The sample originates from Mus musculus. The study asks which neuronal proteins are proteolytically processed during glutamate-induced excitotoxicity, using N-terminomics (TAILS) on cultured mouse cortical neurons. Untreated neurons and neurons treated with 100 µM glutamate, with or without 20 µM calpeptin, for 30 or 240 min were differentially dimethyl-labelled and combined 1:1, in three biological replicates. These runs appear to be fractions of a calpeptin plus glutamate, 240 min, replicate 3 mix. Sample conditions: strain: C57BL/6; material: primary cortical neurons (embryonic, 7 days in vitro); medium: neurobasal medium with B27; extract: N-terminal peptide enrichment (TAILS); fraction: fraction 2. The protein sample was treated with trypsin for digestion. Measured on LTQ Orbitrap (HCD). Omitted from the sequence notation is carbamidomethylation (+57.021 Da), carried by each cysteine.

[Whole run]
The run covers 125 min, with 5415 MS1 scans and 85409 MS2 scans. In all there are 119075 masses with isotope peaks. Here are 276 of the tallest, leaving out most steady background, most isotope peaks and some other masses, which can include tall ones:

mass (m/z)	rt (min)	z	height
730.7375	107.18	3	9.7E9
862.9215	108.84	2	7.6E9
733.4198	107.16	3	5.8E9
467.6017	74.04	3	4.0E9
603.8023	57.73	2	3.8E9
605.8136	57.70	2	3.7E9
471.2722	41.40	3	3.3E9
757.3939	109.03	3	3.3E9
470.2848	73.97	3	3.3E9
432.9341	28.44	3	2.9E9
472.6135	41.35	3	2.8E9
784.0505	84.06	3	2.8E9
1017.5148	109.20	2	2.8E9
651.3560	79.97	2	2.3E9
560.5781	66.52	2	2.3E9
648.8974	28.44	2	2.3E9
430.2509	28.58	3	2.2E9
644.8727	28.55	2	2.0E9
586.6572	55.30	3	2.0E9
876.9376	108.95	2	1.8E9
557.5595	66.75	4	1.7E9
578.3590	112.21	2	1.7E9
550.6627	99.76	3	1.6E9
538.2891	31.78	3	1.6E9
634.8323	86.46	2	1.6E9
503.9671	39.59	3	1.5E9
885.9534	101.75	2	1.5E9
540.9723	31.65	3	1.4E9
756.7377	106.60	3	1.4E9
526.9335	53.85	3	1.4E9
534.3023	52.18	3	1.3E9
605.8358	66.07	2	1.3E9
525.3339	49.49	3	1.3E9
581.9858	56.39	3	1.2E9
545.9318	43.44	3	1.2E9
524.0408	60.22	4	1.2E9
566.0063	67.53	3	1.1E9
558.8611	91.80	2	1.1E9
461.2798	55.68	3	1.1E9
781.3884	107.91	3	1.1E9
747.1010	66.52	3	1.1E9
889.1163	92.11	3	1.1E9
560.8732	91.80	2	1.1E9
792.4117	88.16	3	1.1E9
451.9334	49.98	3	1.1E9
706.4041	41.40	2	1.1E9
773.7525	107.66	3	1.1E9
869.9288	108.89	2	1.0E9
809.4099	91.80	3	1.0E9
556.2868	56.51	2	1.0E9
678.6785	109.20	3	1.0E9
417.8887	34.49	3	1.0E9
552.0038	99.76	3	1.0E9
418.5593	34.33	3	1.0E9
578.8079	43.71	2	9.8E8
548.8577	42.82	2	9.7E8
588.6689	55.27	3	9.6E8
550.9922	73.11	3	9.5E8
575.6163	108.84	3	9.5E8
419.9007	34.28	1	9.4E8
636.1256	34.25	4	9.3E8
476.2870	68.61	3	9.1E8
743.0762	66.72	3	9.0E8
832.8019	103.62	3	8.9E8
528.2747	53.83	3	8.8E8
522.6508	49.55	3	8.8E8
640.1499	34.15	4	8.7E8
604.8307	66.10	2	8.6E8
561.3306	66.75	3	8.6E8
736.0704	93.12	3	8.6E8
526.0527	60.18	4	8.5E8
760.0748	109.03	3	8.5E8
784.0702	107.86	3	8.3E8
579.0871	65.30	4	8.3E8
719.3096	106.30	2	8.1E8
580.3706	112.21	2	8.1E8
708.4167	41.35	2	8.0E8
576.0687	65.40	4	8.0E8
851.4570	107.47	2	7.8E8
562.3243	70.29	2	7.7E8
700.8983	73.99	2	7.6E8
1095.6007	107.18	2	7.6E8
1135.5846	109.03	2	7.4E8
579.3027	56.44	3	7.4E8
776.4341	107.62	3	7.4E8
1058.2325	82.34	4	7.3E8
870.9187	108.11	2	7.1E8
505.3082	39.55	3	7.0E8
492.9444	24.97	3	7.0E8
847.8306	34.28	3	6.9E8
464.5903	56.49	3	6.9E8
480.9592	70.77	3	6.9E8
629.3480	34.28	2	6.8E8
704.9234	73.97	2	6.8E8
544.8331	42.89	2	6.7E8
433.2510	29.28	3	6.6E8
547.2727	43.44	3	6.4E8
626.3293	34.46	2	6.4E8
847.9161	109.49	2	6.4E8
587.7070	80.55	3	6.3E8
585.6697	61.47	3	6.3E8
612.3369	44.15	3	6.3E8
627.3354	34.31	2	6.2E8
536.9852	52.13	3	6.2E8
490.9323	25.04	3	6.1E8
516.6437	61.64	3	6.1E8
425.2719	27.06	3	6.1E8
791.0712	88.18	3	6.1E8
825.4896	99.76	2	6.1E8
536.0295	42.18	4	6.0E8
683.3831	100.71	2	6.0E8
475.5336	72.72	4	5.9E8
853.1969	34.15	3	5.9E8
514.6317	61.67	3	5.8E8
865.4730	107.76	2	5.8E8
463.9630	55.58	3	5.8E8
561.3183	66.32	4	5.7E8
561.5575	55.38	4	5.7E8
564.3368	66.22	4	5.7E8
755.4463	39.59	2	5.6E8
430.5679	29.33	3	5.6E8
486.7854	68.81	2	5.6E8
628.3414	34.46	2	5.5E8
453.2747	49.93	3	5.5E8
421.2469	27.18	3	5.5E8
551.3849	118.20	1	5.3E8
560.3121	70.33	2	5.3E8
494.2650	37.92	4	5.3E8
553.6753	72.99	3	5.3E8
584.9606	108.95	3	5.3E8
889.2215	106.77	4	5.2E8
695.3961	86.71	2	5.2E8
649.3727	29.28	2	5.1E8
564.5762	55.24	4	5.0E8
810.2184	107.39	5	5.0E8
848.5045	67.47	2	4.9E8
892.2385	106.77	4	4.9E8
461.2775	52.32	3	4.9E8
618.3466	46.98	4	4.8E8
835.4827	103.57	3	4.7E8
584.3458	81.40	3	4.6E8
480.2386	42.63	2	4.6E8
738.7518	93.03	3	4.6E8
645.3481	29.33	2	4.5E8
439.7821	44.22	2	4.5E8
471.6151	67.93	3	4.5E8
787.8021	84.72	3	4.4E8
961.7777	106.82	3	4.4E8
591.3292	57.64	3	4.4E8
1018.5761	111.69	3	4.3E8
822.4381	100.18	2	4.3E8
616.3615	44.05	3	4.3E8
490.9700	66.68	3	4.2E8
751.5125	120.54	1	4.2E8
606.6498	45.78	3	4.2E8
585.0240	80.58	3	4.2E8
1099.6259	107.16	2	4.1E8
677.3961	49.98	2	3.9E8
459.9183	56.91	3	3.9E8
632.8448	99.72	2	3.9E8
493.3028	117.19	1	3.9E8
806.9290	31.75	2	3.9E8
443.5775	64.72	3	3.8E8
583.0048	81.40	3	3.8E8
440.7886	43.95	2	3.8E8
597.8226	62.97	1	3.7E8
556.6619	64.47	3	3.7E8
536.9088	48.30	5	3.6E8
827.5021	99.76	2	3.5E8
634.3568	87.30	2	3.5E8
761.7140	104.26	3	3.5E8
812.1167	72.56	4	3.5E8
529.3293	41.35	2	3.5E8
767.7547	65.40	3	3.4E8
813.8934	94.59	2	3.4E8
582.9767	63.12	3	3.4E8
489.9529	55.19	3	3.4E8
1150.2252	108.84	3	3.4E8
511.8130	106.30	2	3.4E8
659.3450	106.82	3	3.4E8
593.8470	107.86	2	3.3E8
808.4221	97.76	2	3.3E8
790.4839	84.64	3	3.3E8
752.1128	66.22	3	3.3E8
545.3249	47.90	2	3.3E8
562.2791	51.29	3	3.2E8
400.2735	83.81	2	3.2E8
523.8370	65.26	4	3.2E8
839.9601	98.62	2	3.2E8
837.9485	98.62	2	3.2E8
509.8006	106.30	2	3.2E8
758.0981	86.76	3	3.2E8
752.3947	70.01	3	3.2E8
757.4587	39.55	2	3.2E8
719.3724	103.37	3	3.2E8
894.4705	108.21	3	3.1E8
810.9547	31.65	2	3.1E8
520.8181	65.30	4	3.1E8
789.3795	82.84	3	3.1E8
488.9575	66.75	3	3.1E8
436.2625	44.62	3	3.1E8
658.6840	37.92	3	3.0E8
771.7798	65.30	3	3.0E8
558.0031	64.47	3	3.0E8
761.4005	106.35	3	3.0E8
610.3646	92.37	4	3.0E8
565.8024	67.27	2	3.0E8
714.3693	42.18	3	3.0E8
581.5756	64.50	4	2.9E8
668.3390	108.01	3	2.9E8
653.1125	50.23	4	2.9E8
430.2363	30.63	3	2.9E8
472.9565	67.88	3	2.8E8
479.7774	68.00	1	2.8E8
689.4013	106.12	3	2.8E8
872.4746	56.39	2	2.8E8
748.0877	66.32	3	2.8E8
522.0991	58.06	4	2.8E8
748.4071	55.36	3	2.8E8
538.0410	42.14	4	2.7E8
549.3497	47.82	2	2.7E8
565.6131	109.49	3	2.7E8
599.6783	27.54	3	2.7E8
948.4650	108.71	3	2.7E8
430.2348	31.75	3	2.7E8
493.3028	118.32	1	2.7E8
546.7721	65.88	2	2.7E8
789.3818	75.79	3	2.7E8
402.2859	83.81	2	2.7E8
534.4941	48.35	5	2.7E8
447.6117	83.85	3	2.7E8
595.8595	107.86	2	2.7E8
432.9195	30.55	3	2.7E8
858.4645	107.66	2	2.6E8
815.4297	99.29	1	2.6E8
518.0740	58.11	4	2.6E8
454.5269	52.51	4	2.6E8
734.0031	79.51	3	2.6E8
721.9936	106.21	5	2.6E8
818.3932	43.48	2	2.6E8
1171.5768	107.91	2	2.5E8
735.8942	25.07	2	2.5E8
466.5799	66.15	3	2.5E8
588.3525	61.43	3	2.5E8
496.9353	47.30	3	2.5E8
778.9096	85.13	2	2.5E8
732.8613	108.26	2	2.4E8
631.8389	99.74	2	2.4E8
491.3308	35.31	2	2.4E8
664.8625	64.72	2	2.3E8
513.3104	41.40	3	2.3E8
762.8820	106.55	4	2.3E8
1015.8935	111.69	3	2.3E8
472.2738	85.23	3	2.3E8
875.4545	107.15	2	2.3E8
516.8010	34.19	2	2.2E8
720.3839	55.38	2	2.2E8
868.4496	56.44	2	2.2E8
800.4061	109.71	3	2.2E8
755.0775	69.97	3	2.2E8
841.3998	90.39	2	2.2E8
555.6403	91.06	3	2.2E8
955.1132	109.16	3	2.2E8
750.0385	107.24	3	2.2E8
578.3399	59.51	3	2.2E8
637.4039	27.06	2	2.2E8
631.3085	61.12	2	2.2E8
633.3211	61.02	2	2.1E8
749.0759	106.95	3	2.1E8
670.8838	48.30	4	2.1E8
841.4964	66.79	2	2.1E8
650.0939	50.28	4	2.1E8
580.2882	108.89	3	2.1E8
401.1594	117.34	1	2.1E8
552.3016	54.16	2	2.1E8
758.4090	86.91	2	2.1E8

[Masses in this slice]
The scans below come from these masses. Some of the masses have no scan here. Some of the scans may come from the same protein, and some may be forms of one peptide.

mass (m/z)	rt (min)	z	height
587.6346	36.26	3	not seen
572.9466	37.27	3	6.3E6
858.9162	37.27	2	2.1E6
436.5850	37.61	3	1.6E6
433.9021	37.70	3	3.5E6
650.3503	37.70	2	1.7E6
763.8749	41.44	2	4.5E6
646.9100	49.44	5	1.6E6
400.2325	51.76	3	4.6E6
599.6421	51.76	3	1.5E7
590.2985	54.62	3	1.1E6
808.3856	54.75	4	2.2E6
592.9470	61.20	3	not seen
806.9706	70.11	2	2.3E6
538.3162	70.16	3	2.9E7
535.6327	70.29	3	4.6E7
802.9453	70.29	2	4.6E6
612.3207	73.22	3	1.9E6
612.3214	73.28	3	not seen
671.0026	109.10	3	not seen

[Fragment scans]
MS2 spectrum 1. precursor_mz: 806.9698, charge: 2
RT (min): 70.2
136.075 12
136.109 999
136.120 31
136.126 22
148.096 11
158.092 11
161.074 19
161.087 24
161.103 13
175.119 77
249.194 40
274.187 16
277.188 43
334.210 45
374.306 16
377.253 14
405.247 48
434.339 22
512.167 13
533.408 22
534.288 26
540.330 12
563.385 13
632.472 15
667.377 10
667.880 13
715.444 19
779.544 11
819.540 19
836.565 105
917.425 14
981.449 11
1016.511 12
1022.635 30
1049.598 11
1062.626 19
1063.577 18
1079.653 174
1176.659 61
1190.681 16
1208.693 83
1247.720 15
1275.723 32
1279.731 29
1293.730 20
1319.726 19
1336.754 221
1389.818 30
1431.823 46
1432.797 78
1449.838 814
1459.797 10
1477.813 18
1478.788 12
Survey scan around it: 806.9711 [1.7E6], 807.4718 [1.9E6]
Best candidate: [Dimethyl:2H(4)]-MLGAEGGEGFVVK[Dimethyl:2H(4)]VR - strong
Protein: Heterogeneous nuclear ribonucleoprotein H (Hnrnph1, O35737)
Identified fragments:
136.109 → a1
158.092 → y1-NH3
175.119 → y1
249.194 → a2
274.187 → y2
277.188 → b2
334.210 → b3
377.253 → a4
405.247 → b4
434.339 → y3
533.408 → y4
534.288 → b5
540.330 → y10 2+
632.472 → y5
779.544 → y6
819.540 → y7-NH3
836.565 → y7
1022.635 → y9
1062.626 → y10-NH3
1079.653 → y10
1190.681 → y11-H2O
1208.693 → y11
1279.731 → y12
1319.726 → y13-NH3
1336.754 → y13
1431.823 → y14-H2O
1449.838 → y14

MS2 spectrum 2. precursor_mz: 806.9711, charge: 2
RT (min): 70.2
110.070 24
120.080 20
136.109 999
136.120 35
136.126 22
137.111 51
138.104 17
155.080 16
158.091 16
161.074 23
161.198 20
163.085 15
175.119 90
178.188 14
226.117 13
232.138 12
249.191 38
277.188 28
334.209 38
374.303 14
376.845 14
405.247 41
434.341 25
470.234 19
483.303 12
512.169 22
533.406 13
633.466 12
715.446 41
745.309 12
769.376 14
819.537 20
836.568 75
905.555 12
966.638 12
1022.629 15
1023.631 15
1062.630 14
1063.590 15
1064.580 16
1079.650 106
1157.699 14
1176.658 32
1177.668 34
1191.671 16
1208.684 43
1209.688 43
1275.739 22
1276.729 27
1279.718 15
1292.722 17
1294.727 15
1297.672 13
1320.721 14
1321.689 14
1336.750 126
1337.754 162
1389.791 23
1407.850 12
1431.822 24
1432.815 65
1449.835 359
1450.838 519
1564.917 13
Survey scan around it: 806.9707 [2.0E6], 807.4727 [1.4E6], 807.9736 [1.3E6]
The same precursor as scan 1 and at about the same time. Recurring here: scan 1's y4, y7, y9, y10, y11, y12, y13 and y14.
Best candidate: [Dimethyl:2H(4)]-MLGAEGGEGFVVK[Dimethyl:2H(4)]VR - strong
Protein: Heterogeneous nuclear ribonucleoprotein H (Hnrnph1, O35737)
Identified fragments:
120.080 → Imm-F
136.109 → a1
137.111 → a1 isotope
158.091 → y1-NH3
175.119 → y1
249.191 → a2
277.188 → b2
334.209 → b3
405.247 → b4
434.341 → y3
483.303 → y8 2+
533.406 → y4
819.537 → y7-NH3
836.568 → y7
1022.629 → y9
1023.631 → y9 isotope
1062.630 → y10-NH3
1079.650 → y10
1191.671 → y11-NH3
1208.684 → y11
1209.688 → y11 isotope
1279.718 → y12
1336.750 → y13
1337.754 → y13 isotope
1431.822 → y14-H2O
1432.815 → y14-NH3
1449.835 → y14
1450.838 → y14 isotope

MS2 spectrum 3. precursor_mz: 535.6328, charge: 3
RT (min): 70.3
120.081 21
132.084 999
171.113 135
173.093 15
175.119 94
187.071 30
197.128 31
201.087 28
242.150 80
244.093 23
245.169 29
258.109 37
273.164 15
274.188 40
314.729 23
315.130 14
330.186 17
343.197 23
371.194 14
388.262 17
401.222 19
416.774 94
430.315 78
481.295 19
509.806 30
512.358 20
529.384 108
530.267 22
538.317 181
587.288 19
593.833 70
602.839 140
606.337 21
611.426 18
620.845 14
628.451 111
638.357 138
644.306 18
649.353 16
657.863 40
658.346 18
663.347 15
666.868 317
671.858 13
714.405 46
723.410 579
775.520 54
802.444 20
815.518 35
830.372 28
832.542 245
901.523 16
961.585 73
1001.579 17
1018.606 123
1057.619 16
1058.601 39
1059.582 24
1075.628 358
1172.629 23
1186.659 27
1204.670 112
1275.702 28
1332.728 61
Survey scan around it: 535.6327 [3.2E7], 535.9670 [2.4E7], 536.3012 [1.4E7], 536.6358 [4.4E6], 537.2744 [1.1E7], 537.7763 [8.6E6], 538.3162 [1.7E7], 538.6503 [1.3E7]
Best candidate: [Dimethyl]-MLGAEGGEGFVVK[Dimethyl]VR - strong
Protein: Heterogeneous nuclear ribonucleoprotein H (Hnrnph1, O35737)
Identified fragments:
120.081 → Imm-F
132.084 → a1
171.113 → int LG
173.093 → int AE-CO
175.119 → y1
187.071 → int EG
201.087 → int AE
242.150 → int LGA
244.093 → int EGG
245.169 → a2
258.109 → int GAE
273.164 → b2
274.188 → y2
314.729 → y5 2+
315.130 → int GAEG
330.186 → b3
371.194 → int LGAE
388.262 → y6 2+
401.222 → b4
416.774 → y7 2+
430.315 → y3
481.295 → y8 2+
509.806 → y9 2+
512.358 → y4-NH3
529.384 → y4
530.267 → b5
538.317 → y10 2+
587.288 → b6
593.833 → y11-H2O 2+
602.839 → y11 2+
611.426 → y5-NH3
628.451 → y5
638.357 → y12 2+
644.306 → b7
657.863 → y13-H2O 2+
666.868 → y13 2+
714.405 → y14-H2O 2+
723.410 → y14 2+
775.520 → y6
815.518 → y7-NH3
830.372 → b9
832.542 → y7
961.585 → y8
1001.579 → y9-NH3
1018.606 → y9
1057.619 → y10-H2O
1058.601 → y10-NH3
1075.628 → y10
1186.659 → y11-H2O
1204.670 → y11
1275.702 → y12
1332.728 → y13

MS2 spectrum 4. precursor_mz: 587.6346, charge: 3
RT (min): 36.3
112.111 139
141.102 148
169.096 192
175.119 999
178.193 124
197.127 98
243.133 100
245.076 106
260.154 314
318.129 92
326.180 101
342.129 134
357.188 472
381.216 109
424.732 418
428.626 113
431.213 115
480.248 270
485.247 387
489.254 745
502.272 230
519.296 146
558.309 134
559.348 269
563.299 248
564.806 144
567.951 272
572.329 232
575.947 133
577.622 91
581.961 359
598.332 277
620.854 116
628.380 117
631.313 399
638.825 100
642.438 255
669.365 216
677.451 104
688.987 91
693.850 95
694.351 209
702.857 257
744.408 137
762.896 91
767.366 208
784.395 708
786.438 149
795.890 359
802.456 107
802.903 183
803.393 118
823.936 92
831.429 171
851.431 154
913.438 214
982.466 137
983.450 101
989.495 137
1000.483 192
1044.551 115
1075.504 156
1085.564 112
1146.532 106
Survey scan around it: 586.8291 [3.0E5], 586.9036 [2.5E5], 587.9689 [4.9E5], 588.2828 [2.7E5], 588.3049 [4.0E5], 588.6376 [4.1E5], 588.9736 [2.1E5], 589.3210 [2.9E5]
Best candidate: no confident match

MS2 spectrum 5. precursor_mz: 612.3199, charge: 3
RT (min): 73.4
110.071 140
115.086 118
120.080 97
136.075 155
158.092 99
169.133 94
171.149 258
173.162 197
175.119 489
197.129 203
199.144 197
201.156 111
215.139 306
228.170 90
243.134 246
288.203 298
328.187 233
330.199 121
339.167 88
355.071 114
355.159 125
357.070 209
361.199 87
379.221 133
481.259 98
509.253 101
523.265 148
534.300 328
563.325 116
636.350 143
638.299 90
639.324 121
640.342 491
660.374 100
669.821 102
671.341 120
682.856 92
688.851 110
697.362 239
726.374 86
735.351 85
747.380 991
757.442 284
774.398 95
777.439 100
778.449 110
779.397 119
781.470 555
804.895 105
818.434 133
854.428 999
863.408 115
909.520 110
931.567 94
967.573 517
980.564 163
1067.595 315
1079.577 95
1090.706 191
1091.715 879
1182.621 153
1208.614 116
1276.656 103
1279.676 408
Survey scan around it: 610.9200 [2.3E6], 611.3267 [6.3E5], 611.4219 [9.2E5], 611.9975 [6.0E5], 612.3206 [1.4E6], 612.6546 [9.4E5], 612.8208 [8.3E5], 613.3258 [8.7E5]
Best candidate: [Dimethyl]-VVDEREQMAISGGFIR - strong
Protein: Synaptosomal-associated protein 25 (Snap25, P60879)
Identified fragments:
120.080 → Imm-F
158.092 → y1-NH3
175.119 → y1
288.203 → y2
636.350 → y6
682.856 → y12 2+
747.380 → y13 2+
804.895 → y14 2+
854.428 → y15 2+
1079.577 → y10
1208.614 → y11

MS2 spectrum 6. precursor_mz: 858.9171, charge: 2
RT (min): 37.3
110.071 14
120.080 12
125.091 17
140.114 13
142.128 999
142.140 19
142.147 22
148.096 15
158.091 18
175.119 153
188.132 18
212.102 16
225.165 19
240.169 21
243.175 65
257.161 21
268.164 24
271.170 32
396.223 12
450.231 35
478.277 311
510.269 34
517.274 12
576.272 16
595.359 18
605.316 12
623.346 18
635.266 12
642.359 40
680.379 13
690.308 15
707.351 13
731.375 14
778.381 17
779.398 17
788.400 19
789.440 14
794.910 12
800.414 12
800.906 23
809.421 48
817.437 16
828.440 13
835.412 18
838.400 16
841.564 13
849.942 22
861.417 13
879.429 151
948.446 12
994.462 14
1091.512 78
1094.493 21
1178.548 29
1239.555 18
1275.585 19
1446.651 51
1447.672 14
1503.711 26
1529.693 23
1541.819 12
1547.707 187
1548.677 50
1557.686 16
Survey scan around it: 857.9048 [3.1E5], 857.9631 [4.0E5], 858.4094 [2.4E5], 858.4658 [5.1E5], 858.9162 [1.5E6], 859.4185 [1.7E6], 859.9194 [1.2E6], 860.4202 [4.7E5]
Best candidate: [Dimethyl:2H(4)]-HTGPNSPDTANDGFVR - strong
Protein: Heterogeneous nuclear ribonucleoprotein H (Hnrnph1, O35737) (or a close relative)
Identified fragments:
110.071 → Imm-H
120.080 → Imm-F
142.128 → a1
158.091 → y1-NH3
175.119 → y1
212.102 → int PN
243.175 → a2
257.161 → y2-NH3
271.170 → b2
478.277 → y4
576.272 → y5-NH3
707.351 → y6
778.381 → y7
838.400 → b8
861.417 → y8-H2O
879.429 → y8
994.462 → y9
1091.512 → y10
1178.548 → y11
1239.555 → b12
1446.651 → y14
1529.693 → y15-H2O
1547.707 → y15

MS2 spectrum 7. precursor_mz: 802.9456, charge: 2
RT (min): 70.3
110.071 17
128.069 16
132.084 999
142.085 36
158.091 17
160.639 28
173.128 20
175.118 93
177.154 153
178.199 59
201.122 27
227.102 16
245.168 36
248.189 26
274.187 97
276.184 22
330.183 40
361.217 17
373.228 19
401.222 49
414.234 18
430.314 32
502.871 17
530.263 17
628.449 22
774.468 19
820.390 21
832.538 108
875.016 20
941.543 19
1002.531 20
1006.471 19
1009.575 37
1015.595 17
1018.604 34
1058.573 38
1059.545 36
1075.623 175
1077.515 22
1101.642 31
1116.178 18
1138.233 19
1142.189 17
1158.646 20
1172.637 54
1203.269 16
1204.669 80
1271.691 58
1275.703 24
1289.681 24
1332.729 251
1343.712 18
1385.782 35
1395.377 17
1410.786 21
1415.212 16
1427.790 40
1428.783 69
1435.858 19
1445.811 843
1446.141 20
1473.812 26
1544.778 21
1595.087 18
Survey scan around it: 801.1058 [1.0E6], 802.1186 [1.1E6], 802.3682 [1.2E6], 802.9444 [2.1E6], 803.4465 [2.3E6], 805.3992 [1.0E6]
The same neutral mass as scan 3, at another charge and at about the same time. Shared peaks include scan 3's y3, y5, y7, y9, y10, y11, y12 and y13.
Best candidate: [Dimethyl]-MLGAEGGEGFVVK[Dimethyl]VR - strong
Protein: Heterogeneous nuclear ribonucleoprotein H (Hnrnph1, O35737)
Identified fragments:
132.084 → a1
158.091 → y1-NH3
175.118 → y1
245.168 → a2
274.187 → y2
330.183 → b3
373.228 → a4
401.222 → b4
430.314 → y3
530.263 → b5
628.449 → y5
832.538 → y7
1018.604 → y9
1075.623 → y10
1204.669 → y11
1275.703 → y12
1332.729 → y13
1427.790 → y14-H2O
1428.783 → y14-NH3
1445.811 → y14

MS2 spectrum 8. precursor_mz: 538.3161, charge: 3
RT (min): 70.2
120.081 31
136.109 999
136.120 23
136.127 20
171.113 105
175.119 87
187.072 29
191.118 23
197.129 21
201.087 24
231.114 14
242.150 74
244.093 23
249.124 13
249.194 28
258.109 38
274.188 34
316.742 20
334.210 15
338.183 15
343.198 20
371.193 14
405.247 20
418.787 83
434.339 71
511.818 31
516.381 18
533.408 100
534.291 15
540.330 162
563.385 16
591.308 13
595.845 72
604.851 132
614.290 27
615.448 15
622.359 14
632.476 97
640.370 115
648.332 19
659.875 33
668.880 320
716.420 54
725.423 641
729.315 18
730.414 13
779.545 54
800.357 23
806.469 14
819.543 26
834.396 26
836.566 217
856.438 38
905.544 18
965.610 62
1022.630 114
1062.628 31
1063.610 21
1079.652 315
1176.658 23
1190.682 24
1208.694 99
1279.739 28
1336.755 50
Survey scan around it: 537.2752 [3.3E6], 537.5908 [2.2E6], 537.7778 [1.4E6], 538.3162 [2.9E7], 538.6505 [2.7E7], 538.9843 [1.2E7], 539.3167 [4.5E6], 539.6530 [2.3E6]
Same neutral mass as scan 2, at another charge and at about the same time. Shared peaks include that scan's y3, y4, y7, y9, y10, y11, y12 and y13.
Best candidate: [Dimethyl:2H(4)]-MLGAEGGEGFVVK[Dimethyl:2H(4)]VR - strong
Protein: Heterogeneous nuclear ribonucleoprotein H (Hnrnph1, O35737)
Identified fragments:
120.081 → Imm-F
136.109 → a1
171.113 → int LG
175.119 → y1
187.072 → int EG
201.087 → int AE
242.150 → int LGA
244.093 → int EGG
249.194 → a2
258.109 → int GAE
274.188 → y2
316.742 → y5 2+
334.210 → b3
371.193 → int LGAE
405.247 → b4
418.787 → y7 2+
434.339 → y3
511.818 → y9 2+
516.381 → y4-NH3
533.408 → y4
534.291 → b5
540.330 → y10 2+
591.308 → b6
595.845 → y11-H2O 2+
604.851 → y11 2+
615.448 → y5-NH3
632.476 → y5
640.370 → y12 2+
648.332 → b7
659.875 → y13-H2O 2+
668.880 → y13 2+
716.420 → y14-H2O 2+
725.423 → y14 2+
779.545 → y6
819.543 → y7-NH3
834.396 → b9
836.566 → y7
965.610 → y8
1022.630 → y9
1062.628 → y10-NH3
1079.652 → y10
1190.682 → y11-H2O
1208.694 → y11
1279.739 → y12
1336.755 → y13

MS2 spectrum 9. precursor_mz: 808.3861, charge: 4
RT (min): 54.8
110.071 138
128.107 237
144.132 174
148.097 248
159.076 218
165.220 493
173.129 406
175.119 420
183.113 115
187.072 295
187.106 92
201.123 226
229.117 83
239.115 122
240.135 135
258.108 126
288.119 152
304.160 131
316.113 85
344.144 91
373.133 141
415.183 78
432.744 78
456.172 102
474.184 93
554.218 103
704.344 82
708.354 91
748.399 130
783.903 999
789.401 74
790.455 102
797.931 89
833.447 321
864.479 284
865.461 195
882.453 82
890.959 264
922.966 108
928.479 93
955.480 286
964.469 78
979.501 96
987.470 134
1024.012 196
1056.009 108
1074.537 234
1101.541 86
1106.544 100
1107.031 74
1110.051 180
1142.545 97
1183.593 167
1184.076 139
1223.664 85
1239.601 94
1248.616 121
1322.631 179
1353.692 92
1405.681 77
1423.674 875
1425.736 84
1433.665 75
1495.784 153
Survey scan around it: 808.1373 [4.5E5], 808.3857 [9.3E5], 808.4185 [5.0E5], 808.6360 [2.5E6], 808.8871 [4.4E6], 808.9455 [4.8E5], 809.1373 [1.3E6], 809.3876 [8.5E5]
Best candidate: VTGEADVEFATHEDAVAAMSK[Dimethyl]DK[Dimethyl]ANM[Oxidation]QHR - very weak
Protein: Heterogeneous nuclear ribonucleoprotein H (Hnrnph1, O35737), if the peptide is right
Identified fragments:
110.071 → Imm-H
173.129 → a2
175.119 → y1
183.113 → b2-H2O
201.123 → b2
240.135 → b3-H2O
258.108 → int GEA
288.119 → int TGE
316.113 → int EAD
344.144 → int DVE
373.133 → int GEAD
415.183 → int EADV
704.344 → y18 3+
708.354 → y6-CH4SO
864.479 → y7-CH4SO
890.959 → y16-CH4SO 2+
922.966 → y16 2+
928.479 → y7
955.480 → y17-CH4SO 2+
987.470 → y17 2+
1024.012 → y18-CH4SO 2+
1056.009 → y18 2+
1074.537 → y19-CH4SO 2+
1106.544 → y19 2+
1322.631 → b25 2+
1495.784 → y13-CH4SO

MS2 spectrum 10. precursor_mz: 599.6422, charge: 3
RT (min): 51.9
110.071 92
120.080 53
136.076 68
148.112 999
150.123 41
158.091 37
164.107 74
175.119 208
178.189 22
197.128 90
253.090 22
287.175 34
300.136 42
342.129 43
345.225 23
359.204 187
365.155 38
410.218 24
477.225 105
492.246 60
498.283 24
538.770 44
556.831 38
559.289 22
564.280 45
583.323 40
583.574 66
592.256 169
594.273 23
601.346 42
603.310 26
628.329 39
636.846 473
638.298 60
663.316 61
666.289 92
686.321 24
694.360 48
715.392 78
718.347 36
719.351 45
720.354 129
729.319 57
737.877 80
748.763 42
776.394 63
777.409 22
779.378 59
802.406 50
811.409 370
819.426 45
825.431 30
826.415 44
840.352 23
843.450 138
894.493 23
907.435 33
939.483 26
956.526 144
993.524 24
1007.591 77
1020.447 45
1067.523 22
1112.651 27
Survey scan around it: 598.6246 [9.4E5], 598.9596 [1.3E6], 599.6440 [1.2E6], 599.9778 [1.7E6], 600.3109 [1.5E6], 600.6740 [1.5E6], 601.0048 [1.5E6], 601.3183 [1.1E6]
Best candidate: [Dimethyl]-FFSDCK[Dimethyl]IQNGAQGIR - strong
Protein: Heterogeneous nuclear ribonucleoprotein H (Hnrnph1, O35737)
Identified fragments:
120.080 → Imm-F
148.112 → a1
158.091 → y1-NH3
175.119 → y1
345.225 → y3
556.831 → y10 2+
601.346 → y6
628.329 → y11-NH3 2+
636.846 → y11 2+
694.360 → y12 2+
715.392 → y7
737.877 → y13 2+
802.406 → y14-H2O 2+
811.409 → y14 2+
826.415 → y8-NH3
843.450 → y8
956.526 → y9
1112.651 → y10

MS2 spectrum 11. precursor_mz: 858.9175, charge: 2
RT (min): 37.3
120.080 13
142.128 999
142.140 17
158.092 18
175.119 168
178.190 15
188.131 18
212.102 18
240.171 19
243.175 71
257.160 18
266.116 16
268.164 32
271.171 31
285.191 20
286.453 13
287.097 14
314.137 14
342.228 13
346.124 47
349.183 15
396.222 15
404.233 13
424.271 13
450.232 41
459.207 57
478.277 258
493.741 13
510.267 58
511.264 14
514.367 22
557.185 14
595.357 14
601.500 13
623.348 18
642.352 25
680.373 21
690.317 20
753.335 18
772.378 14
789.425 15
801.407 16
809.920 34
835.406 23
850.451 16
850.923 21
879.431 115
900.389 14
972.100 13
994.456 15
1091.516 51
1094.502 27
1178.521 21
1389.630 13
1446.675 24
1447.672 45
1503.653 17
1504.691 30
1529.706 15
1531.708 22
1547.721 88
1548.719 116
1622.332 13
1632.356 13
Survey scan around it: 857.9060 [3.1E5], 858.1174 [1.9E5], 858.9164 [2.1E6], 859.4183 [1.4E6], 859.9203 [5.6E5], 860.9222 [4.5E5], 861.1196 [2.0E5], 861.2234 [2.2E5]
Same precursor as scan 6 and at about the same time. Recurring here: that scan's y1, y4, y8, y9, y10, y11, y14 and y15.
Best candidate: [Dimethyl:2H(4)]-HTGPNSPDTANDGFVR - strong
Protein: Heterogeneous nuclear ribonucleoprotein H (Hnrnph1, O35737) (or a close relative)
Identified fragments:
120.080 → Imm-F
142.128 → a1
158.092 → y1-NH3
175.119 → y1
212.102 → int PN
243.175 → a2
257.160 → y2-NH3
271.171 → b2
287.097 → int NDG
404.233 → y3-NH3
478.277 → y4
690.317 → y6-NH3
879.431 → y8
994.456 → y9
1091.516 → y10
1178.521 → y11
1389.630 → y13
1446.675 → y14
1529.706 → y15-H2O
1547.721 → y15
1548.719 → y15 isotope

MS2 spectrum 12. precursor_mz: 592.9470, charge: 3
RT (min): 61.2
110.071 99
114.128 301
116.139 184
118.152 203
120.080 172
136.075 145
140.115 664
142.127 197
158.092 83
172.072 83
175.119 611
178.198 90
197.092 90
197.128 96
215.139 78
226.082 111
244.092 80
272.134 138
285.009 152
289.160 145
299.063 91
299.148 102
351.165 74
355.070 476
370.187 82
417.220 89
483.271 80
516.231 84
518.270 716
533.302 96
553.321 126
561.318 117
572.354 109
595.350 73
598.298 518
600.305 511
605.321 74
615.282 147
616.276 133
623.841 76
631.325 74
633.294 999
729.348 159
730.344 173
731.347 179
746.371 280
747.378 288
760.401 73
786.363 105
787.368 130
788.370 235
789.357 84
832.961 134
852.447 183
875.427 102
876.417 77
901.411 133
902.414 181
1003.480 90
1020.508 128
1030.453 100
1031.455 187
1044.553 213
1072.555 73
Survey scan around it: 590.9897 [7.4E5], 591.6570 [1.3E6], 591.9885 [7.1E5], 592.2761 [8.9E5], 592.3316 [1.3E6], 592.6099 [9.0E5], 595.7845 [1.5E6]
Best candidate: [Dimethyl:2H(4)]-HMALDMGNEIDTQNR - strong
Protein: Synaptosomal-associated protein 25 (Snap25, P60879)
Identified fragments:
110.071 → Imm-H
142.127 → a1
158.092 → y1-NH3
172.072 → int GN
175.119 → y1
226.082 → int NE-H2O
244.092 → int NE
272.134 → y2-NH3
289.160 → y2
417.220 → y3
516.231 → b9 2+
518.270 → y4
600.305 → b5
615.282 → y5-H2O
616.276 → y5-NH3
633.294 → y5
729.348 → y6-NH3
731.347 → b6
746.371 → y6
788.370 → b7
875.427 → y7
902.414 → b8
1031.455 → b9

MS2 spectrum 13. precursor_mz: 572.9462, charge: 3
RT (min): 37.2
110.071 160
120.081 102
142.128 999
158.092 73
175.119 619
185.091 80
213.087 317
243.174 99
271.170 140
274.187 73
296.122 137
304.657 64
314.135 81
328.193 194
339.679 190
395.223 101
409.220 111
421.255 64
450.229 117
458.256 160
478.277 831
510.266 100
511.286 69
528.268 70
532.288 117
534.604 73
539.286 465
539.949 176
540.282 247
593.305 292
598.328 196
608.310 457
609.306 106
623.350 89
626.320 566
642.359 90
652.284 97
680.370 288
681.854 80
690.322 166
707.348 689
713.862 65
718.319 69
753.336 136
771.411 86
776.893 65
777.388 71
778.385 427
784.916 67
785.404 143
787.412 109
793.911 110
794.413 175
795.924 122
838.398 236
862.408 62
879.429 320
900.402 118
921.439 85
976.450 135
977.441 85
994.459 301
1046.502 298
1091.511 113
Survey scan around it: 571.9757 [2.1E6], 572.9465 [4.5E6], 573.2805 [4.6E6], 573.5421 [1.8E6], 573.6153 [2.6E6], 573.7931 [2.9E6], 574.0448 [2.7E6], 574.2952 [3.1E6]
The same neutral mass as scan 6, at another charge and at about the same time. Recurring here: scan 6's b8, y1, y4, y6, y7, y8, y9 and y10.
Best candidate: [Dimethyl:2H(4)]-HTGPNSPDTANDGFVR - strong
Protein: Heterogeneous nuclear ribonucleoprotein H (Hnrnph1, O35737) (or a close relative)
Identified fragments:
110.071 → Imm-H
120.081 → Imm-F
142.128 → a1
158.092 → y1-NH3
175.119 → y1
185.091 → int SP
213.087 → int PD
243.174 → a2
271.170 → b2
274.187 → y2
296.122 → int PDT-H2O
304.657 → b6-H2O 2+
314.135 → int PDT
328.193 → b3
421.255 → y3
478.277 → y4
539.286 → b5
593.305 → y5
598.328 → a6
608.310 → b6-H2O
626.320 → b6
690.322 → y6-NH3
707.348 → y6
778.385 → y7
838.398 → b8
862.408 → y8-NH3
879.429 → y8
921.439 → b9-H2O
976.450 → y9-H2O
977.441 → y9-NH3
994.459 → y9
1091.511 → y10

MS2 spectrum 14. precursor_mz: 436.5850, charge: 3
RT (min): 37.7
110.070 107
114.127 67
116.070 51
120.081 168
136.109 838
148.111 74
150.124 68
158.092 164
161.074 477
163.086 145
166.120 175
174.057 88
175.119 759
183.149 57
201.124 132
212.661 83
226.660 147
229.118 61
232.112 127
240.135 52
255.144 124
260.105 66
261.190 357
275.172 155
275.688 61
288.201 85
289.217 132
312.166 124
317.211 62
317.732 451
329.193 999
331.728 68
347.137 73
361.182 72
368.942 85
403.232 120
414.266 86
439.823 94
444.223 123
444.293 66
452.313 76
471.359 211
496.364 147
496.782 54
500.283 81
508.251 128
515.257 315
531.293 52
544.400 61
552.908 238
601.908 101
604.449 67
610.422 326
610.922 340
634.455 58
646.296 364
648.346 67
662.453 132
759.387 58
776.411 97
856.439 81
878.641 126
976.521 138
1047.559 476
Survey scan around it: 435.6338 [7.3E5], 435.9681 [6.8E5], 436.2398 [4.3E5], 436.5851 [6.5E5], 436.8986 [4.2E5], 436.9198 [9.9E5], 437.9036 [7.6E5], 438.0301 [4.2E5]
Best candidate: [Dimethyl:2H(4)]-MK[Dimethyl:2H(4)]QPIMADGPR - strong
Protein: Zinc finger E-box-binding homeobox 2 (Zeb2, Q9R0G7)
Identified fragments:
136.109 → a1
158.092 → y1-NH3
175.119 → y1
226.660 → b3 2+
255.144 → y2-NH3
312.166 → y3-NH3
329.193 → y3
331.728 → b5 2+
444.223 → y4
452.313 → b3
515.257 → y5
634.455 → a5
646.296 → y6
662.453 → b5
759.387 → y7
856.439 → y8

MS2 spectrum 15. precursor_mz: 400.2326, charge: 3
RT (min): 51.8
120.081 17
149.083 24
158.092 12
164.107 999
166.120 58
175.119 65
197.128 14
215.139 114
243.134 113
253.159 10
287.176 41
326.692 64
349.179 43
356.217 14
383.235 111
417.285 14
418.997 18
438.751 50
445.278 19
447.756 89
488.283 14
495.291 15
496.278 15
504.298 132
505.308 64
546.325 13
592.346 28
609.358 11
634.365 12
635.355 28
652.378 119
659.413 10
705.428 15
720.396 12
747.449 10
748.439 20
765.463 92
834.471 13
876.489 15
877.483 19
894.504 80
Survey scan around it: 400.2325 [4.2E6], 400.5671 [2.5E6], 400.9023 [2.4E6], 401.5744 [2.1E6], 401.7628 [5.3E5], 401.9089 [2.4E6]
Best candidate: [Dimethyl]-YIEIFK[Dimethyl]SSR - strong
Protein: Heterogeneous nuclear ribonucleoprotein H (Hnrnph1, O35737) (or a close relative)
Identified fragments:
120.081 → Imm-F
158.092 → y1-NH3
164.107 → a1
175.119 → y1
215.139 → int IE-CO
243.134 → int IE
253.159 → y4 2+
287.176 → b2-H2O
326.692 → y5 2+
349.179 → y3
356.217 → int IEI
383.235 → y6 2+
417.285 → int IFK[Dimethyl]
438.751 → y7-H2O 2+
447.756 → y7 2+
488.283 → y4-NH3
495.291 → y8-H2O 2+
504.298 → y8 2+
505.308 → y4
546.325 → int EIFK[Dimethyl]
634.365 → y5-H2O
635.355 → y5-NH3
652.378 → y5
747.449 → y6-H2O
748.439 → y6-NH3
765.463 → y6
876.489 → y7-H2O
877.483 → y7-NH3
894.504 → y7

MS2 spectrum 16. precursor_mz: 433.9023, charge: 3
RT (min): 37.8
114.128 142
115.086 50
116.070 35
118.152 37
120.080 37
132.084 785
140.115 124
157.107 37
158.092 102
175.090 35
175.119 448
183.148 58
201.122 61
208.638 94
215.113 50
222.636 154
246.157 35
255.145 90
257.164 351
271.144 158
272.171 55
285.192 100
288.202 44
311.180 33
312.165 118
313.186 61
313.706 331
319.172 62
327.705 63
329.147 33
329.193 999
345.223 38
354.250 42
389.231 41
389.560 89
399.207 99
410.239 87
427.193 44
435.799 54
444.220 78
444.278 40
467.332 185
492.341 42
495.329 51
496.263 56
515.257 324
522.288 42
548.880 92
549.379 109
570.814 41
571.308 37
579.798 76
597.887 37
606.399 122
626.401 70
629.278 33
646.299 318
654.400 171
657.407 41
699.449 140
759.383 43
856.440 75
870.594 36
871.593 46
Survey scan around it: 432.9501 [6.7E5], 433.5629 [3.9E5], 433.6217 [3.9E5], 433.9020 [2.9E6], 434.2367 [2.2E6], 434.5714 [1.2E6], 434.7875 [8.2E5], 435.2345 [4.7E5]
Relative to scan 14, this peptide measures about 8.05 Da lighter. The peaks in common include scan 14's y1, y3, y4, y5, y6, y7 and y8. Moved by the same mass, divided by the ion's charge: scan 14's b3 2+ to 222.636, b5 to 654.400, b5 2+ to 327.705.
Best candidate: [Dimethyl]-MK[Dimethyl]QPIMADGPR - strong
Protein: Zinc finger E-box-binding homeobox 2 (Zeb2, Q9R0G7)
Identified fragments:
132.084 → a1
157.107 → y1-H2O
158.092 → y1-NH3
175.119 → y1
222.636 → b3 2+
255.145 → y2-NH3
272.171 → y2
285.192 → int K[Dimethyl]Q
311.180 → y3-H2O
312.165 → y3-NH3
327.705 → b5 2+
329.193 → y3
427.193 → y4-NH3
444.220 → y4
495.329 → int K[Dimethyl]QPI
515.257 → y5
570.814 → y10 2+
629.278 → y6-NH3
646.299 → y6
654.400 → b5
759.383 → y7
856.440 → y8

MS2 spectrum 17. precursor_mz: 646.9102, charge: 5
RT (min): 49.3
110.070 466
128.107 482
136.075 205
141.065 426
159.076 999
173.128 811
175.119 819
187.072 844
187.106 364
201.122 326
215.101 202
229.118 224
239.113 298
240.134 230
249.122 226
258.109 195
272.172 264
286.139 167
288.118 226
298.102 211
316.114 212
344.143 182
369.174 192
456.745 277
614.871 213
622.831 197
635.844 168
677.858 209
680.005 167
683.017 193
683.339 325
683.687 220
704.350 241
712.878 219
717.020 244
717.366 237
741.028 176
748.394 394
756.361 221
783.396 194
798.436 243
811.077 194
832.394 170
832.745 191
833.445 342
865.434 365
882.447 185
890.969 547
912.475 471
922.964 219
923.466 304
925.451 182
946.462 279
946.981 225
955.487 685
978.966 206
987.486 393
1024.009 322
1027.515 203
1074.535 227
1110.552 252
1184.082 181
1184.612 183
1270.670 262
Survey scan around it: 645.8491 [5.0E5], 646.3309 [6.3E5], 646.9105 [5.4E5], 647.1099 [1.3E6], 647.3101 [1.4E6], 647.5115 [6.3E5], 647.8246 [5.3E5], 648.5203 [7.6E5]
Best candidate: VTGEADVEFATHEDAVAAM[Oxidation]SK[Dimethyl]DK[Dimethyl]ANMQHR - weak
Protein: Heterogeneous nuclear ribonucleoprotein H (Hnrnph1, O35737), if the peptide is right
Identified fragments:
110.070 → Imm-H
173.128 → a2
175.119 → y1
201.122 → b2
240.134 → b3-H2O
258.109 → int GEA
286.139 → y4 2+
288.118 → int TGE
298.102 → int EAD-H2O
316.114 → int EAD
344.143 → int DVE
369.174 → b4-H2O
456.745 → y7 2+
635.844 → y10 2+
704.350 → y18 3+
756.361 → y6
833.445 → y15-CH4SO 2+
865.434 → y15 2+
912.475 → y7
922.964 → y16 2+
923.466 → y16 2+ isotope
955.487 → y17-CH4SO 2+
978.966 → y17-NH3 2+
987.486 → y17 2+
1027.515 → y8
1270.670 → y10

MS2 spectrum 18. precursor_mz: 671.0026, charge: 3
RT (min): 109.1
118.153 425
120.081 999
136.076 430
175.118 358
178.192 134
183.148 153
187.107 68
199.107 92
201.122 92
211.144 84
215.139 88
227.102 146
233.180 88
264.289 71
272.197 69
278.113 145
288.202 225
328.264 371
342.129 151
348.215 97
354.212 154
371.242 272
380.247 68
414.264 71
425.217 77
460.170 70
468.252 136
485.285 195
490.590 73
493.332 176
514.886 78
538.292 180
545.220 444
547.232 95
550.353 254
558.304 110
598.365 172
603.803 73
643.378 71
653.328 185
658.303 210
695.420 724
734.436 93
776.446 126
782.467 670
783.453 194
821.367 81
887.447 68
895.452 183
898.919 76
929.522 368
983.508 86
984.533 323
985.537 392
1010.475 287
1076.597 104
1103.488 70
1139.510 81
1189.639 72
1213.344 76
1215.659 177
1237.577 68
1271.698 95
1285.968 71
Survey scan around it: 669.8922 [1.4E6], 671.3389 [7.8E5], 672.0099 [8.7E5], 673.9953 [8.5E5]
Best candidate: ATEND[Methyl]IYNFFSPLNPVR - weak or ATE[Methyl]NDIYNFFSPLNPVR - very weak
The doubt is over which residue is modified.
Protein: Heterogeneous nuclear ribonucleoprotein H (Hnrnph1, O35737) (or a close relative), if the peptide is right
Identified fragments for the leading candidate:
120.081 → Imm-F
136.076 → Imm-Y
175.118 → y1
183.148 → int PL-CO
211.144 → int PL
278.113 → int YN
348.215 → y6 2+
354.212 → y3-NH3
371.242 → y3
468.252 → y4-NH3
485.285 → y4
545.220 → b5
598.365 → y5
658.303 → b6
695.420 → y6
782.467 → y7
821.367 → b7
929.522 → y8
1076.597 → y9

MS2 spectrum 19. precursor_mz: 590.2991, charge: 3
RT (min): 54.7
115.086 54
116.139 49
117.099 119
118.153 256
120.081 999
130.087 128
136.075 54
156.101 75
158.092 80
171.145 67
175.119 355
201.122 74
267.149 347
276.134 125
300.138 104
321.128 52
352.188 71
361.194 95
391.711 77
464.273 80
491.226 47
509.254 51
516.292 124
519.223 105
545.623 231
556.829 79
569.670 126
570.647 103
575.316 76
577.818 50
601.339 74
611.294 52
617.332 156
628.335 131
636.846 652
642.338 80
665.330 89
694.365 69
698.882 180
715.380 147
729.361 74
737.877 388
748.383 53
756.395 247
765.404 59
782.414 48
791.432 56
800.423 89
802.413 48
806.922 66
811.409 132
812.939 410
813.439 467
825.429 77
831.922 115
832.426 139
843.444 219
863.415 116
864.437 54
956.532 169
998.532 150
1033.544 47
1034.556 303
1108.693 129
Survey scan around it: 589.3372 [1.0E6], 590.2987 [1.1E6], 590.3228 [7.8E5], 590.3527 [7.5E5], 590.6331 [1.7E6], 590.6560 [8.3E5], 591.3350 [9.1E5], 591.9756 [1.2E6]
Relative to scan 10, the neutral mass is about 28.03 Da lighter. The peaks in common include scan 10's y7, y8, y9, y10 2+, y11 2+, y12 2+, y13 2+ and y14 2+.
Best candidate: FFSDCK[Dimethyl]IQNGAQGIR - strong
Protein: Heterogeneous nuclear ribonucleoprotein H (Hnrnph1, O35737)
Identified fragments:
120.081 → Imm-F
158.092 → y1-NH3
175.119 → y1
267.149 → a2
519.223 → int SDCK[Dimethyl]
556.829 → y10 2+
601.339 → y6
628.335 → y11-NH3 2+
636.846 → y11 2+
694.365 → y12 2+
715.380 → y7
729.361 → y13-NH3 2+
737.877 → y13 2+
802.413 → y14-H2O 2+
811.409 → y14 2+
843.444 → y8
956.532 → y9

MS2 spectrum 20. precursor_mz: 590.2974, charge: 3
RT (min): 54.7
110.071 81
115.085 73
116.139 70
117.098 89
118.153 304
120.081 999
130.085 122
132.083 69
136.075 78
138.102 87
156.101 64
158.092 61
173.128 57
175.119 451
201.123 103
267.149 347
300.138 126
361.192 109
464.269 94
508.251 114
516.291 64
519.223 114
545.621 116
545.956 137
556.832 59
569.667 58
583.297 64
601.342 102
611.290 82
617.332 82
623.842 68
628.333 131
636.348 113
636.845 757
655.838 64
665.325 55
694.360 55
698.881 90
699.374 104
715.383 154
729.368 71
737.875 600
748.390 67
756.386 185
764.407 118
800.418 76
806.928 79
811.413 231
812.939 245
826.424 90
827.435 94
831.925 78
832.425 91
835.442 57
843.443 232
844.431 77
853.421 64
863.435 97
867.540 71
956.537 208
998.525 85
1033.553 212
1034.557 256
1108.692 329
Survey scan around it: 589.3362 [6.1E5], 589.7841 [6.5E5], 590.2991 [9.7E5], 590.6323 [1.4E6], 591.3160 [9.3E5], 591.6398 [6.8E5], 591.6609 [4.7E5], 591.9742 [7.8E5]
The same precursor as scan 19 and at about the same time. Shared peaks include that scan's y6, y7, y8, y10 2+, y11 2+, y12 2+, y13 2+ and y14 2+.
Best candidate: FFSDCK[Dimethyl]IQNGAQGIR - strong
Protein: Heterogeneous nuclear ribonucleoprotein H (Hnrnph1, O35737)
Identified fragments:
120.081 → Imm-F
158.092 → y1-NH3
175.119 → y1
267.149 → a2
519.223 → int SDCK[Dimethyl]
556.832 → y10 2+
601.342 → y6
628.333 → y11-NH3 2+
636.845 → y11 2+
694.360 → y12 2+
715.383 → y7
729.368 → y13-NH3 2+
737.875 → y13 2+
811.413 → y14 2+
826.424 → y8-NH3
843.443 → y8

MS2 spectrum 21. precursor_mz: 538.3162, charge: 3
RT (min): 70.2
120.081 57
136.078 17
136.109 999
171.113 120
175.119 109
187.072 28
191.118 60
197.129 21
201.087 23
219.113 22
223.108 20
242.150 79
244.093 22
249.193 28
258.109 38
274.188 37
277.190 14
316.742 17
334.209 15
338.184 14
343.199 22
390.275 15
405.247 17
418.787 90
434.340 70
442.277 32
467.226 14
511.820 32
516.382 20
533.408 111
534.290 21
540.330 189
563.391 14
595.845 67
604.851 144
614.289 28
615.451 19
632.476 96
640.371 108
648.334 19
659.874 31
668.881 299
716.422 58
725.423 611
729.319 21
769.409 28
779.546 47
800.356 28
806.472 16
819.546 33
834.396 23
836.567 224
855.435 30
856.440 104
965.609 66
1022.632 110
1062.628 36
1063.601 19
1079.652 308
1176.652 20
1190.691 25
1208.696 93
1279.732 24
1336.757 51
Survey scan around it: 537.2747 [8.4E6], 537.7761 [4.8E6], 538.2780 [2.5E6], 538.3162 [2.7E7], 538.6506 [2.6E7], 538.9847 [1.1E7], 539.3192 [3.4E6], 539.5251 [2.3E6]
Same precursor as scan 8 and at about the same time. The peaks in common include scan 8's y10 2+, y11, y11 2+, y12, y12 2+, y13, y13 2+ and y14 2+.
Best candidate: [Dimethyl:2H(4)]-MLGAEGGEGFVVK[Dimethyl:2H(4)]VR - strong
Protein: Heterogeneous nuclear ribonucleoprotein H (Hnrnph1, O35737)
Identified fragments:
120.081 → Imm-F
136.109 → a1
171.113 → int LG
175.119 → y1
187.072 → int EG
201.087 → int AE
242.150 → int LGA
244.093 → int EGG
249.193 → a2
258.109 → int GAE
274.188 → y2
277.190 → b2
316.742 → y5 2+
334.209 → b3
390.275 → y6 2+
405.247 → b4
418.787 → y7 2+
434.340 → y3
511.820 → y9 2+
516.382 → y4-NH3
533.408 → y4
534.290 → b5
540.330 → y10 2+
595.845 → y11-H2O 2+
604.851 → y11 2+
615.451 → y5-NH3
632.476 → y5
640.371 → y12 2+
648.334 → b7
659.874 → y13-H2O 2+
668.881 → y13 2+
716.422 → y14-H2O 2+
725.423 → y14 2+
779.546 → y6
819.546 → y7-NH3
834.396 → b9
836.567 → y7
965.609 → y8
1022.632 → y9
1062.628 → y10-NH3
1079.652 → y10
1190.691 → y11-H2O
1208.696 → y11
1279.732 → y12
1336.757 → y13

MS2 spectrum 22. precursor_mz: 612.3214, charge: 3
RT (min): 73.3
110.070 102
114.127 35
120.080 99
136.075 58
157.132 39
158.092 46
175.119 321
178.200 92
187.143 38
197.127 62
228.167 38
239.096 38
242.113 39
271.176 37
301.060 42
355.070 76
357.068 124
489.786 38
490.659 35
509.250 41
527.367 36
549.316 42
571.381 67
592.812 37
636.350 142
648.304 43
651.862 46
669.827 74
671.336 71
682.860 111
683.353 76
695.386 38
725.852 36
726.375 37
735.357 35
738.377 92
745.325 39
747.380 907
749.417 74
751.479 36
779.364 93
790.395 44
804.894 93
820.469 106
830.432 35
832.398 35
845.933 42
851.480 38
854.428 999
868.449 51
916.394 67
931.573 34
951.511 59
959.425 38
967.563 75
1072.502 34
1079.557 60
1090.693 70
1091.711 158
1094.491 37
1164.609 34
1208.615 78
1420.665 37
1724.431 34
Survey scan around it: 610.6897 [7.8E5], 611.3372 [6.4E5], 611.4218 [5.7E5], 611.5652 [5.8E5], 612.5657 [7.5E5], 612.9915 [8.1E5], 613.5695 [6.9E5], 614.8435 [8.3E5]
Same precursor as scan 5 and at about the same time. Shared peaks include that scan's y1, y6, y11, y12 2+, y13 2+, y14 2+ and y15 2+.
Best candidate: [Dimethyl]-VVDEREQMAISGGFIR - strong
Protein: Synaptosomal-associated protein 25 (Snap25, P60879)
Identified fragments:
120.080 → Imm-F
158.092 → y1-NH3
175.119 → y1
271.176 → y2-NH3
549.316 → y5
636.350 → y6
682.860 → y12 2+
738.377 → b6-H2O
747.380 → y13 2+
804.894 → y14 2+
820.469 → y8
854.428 → y15 2+
951.511 → y9
1208.615 → y11

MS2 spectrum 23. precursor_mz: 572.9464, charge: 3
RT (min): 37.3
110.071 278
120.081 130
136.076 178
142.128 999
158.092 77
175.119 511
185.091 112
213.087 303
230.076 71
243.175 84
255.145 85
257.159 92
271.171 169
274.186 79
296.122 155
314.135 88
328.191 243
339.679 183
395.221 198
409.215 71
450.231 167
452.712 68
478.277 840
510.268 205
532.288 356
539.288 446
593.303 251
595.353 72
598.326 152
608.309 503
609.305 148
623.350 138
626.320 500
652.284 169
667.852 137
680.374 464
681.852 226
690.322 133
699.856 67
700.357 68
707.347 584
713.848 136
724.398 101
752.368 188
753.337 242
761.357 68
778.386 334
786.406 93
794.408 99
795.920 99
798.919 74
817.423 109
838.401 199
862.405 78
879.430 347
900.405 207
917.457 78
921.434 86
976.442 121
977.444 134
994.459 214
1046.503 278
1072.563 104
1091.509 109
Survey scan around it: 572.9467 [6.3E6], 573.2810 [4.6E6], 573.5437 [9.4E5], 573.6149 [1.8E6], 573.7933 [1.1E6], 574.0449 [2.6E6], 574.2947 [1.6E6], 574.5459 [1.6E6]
Same precursor as scan 13 and at about the same time. Shared peaks include scan 13's y2, y4, y5, y6, y7, y8, y9 and y10.
Best candidate: [Dimethyl:2H(4)]-HTGPNSPDTANDGFVR - strong
Protein: Heterogeneous nuclear ribonucleoprotein H (Hnrnph1, O35737) (or a close relative)
Identified fragments:
110.071 → Imm-H
120.081 → Imm-F
142.128 → a1
158.092 → y1-NH3
175.119 → y1
185.091 → int SP
213.087 → int PD
230.076 → int ND
243.175 → a2
257.159 → y2-NH3
271.171 → b2
274.186 → y2
296.122 → int PDT-H2O
314.135 → int PDT
328.191 → b3
478.277 → y4
539.288 → b5
593.303 → y5
598.326 → a6
608.309 → b6-H2O
626.320 → b6
690.322 → y6-NH3
707.347 → y6
761.357 → y7-NH3
778.386 → y7
838.401 → b8
862.405 → y8-NH3
879.430 → y8
921.434 → b9-H2O
976.442 → y9-H2O
977.444 → y9-NH3
994.459 → y9
1091.509 → y10

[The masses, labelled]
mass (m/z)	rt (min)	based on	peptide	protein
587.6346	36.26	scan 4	unknown	-
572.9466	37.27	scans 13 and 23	[Dimethyl:2H(4)]-HTGPNSPDTANDGFVR	Hnrnph1 (or a close relative)
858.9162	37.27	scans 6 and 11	[Dimethyl:2H(4)]-HTGPNSPDTANDGFVR	Hnrnph1 (or a close relative)
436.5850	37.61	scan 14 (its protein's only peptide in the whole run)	[Dimethyl:2H(4)]-MK[Dimethyl:2H(4)]QPIMADGPR	Zeb2 (rests on one peptide)
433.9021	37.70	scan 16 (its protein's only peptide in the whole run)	[Dimethyl]-MK[Dimethyl]QPIMADGPR	Zeb2 (rests on one peptide)
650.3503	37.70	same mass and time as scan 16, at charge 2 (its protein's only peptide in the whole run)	[Dimethyl]-MK[Dimethyl]QPIMADGPR	Zeb2 (rests on one peptide)
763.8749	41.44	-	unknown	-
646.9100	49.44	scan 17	VTGEADVEFATHEDAVAAM[Oxidation]SK[Dimethyl]DK[Dimethyl]ANMQHR (only a guess)	Hnrnph1, if the peptide is right
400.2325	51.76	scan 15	[Dimethyl]-YIEIFK[Dimethyl]SSR	Hnrnph1 (or a close relative)
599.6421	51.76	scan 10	[Dimethyl]-FFSDCK[Dimethyl]IQNGAQGIR	Hnrnph1
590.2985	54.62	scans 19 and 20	FFSDCK[Dimethyl]IQNGAQGIR	Hnrnph1
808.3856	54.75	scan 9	VTGEADVEFATHEDAVAAMSK[Dimethyl]DK[Dimethyl]ANM[Oxidation]QHR (only a guess)	Hnrnph1, if the peptide is right
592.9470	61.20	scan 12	[Dimethyl:2H(4)]-HMALDMGNEIDTQNR	Snap25
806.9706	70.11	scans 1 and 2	[Dimethyl:2H(4)]-MLGAEGGEGFVVK[Dimethyl:2H(4)]VR	Hnrnph1
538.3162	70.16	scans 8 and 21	[Dimethyl:2H(4)]-MLGAEGGEGFVVK[Dimethyl:2H(4)]VR	Hnrnph1
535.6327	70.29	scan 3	[Dimethyl]-MLGAEGGEGFVVK[Dimethyl]VR	Hnrnph1
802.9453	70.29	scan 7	[Dimethyl]-MLGAEGGEGFVVK[Dimethyl]VR	Hnrnph1
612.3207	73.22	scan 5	[Dimethyl]-VVDEREQMAISGGFIR	Snap25
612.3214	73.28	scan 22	[Dimethyl]-VVDEREQMAISGGFIR	Snap25
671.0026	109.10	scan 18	ATEND[Methyl]IYNFFSPLNPVR (only a guess)	Hnrnph1 (or a close relative), if the peptide is right

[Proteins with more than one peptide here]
- Scans 1, 2, 3, 6, 7, 8, 10, 11, 13, 15, 19, 20, 21 and 23: 4 peptides of Heterogeneous nuclear ribonucleoprotein H (Hnrnph1, O35737). These scans cover residues 2-16, 30-44, 99-114 and 180-188 of its 449 residues. 2 of the peptides could also come from a close relative. Scans 9, 17 and 18 may belong here too.
- Scans 5, 12 and 22: 2 peptides of Synaptosomal-associated protein 25 (Snap25, P60879). These scans cover residues 120-135 and 162-176 of its 206 residues.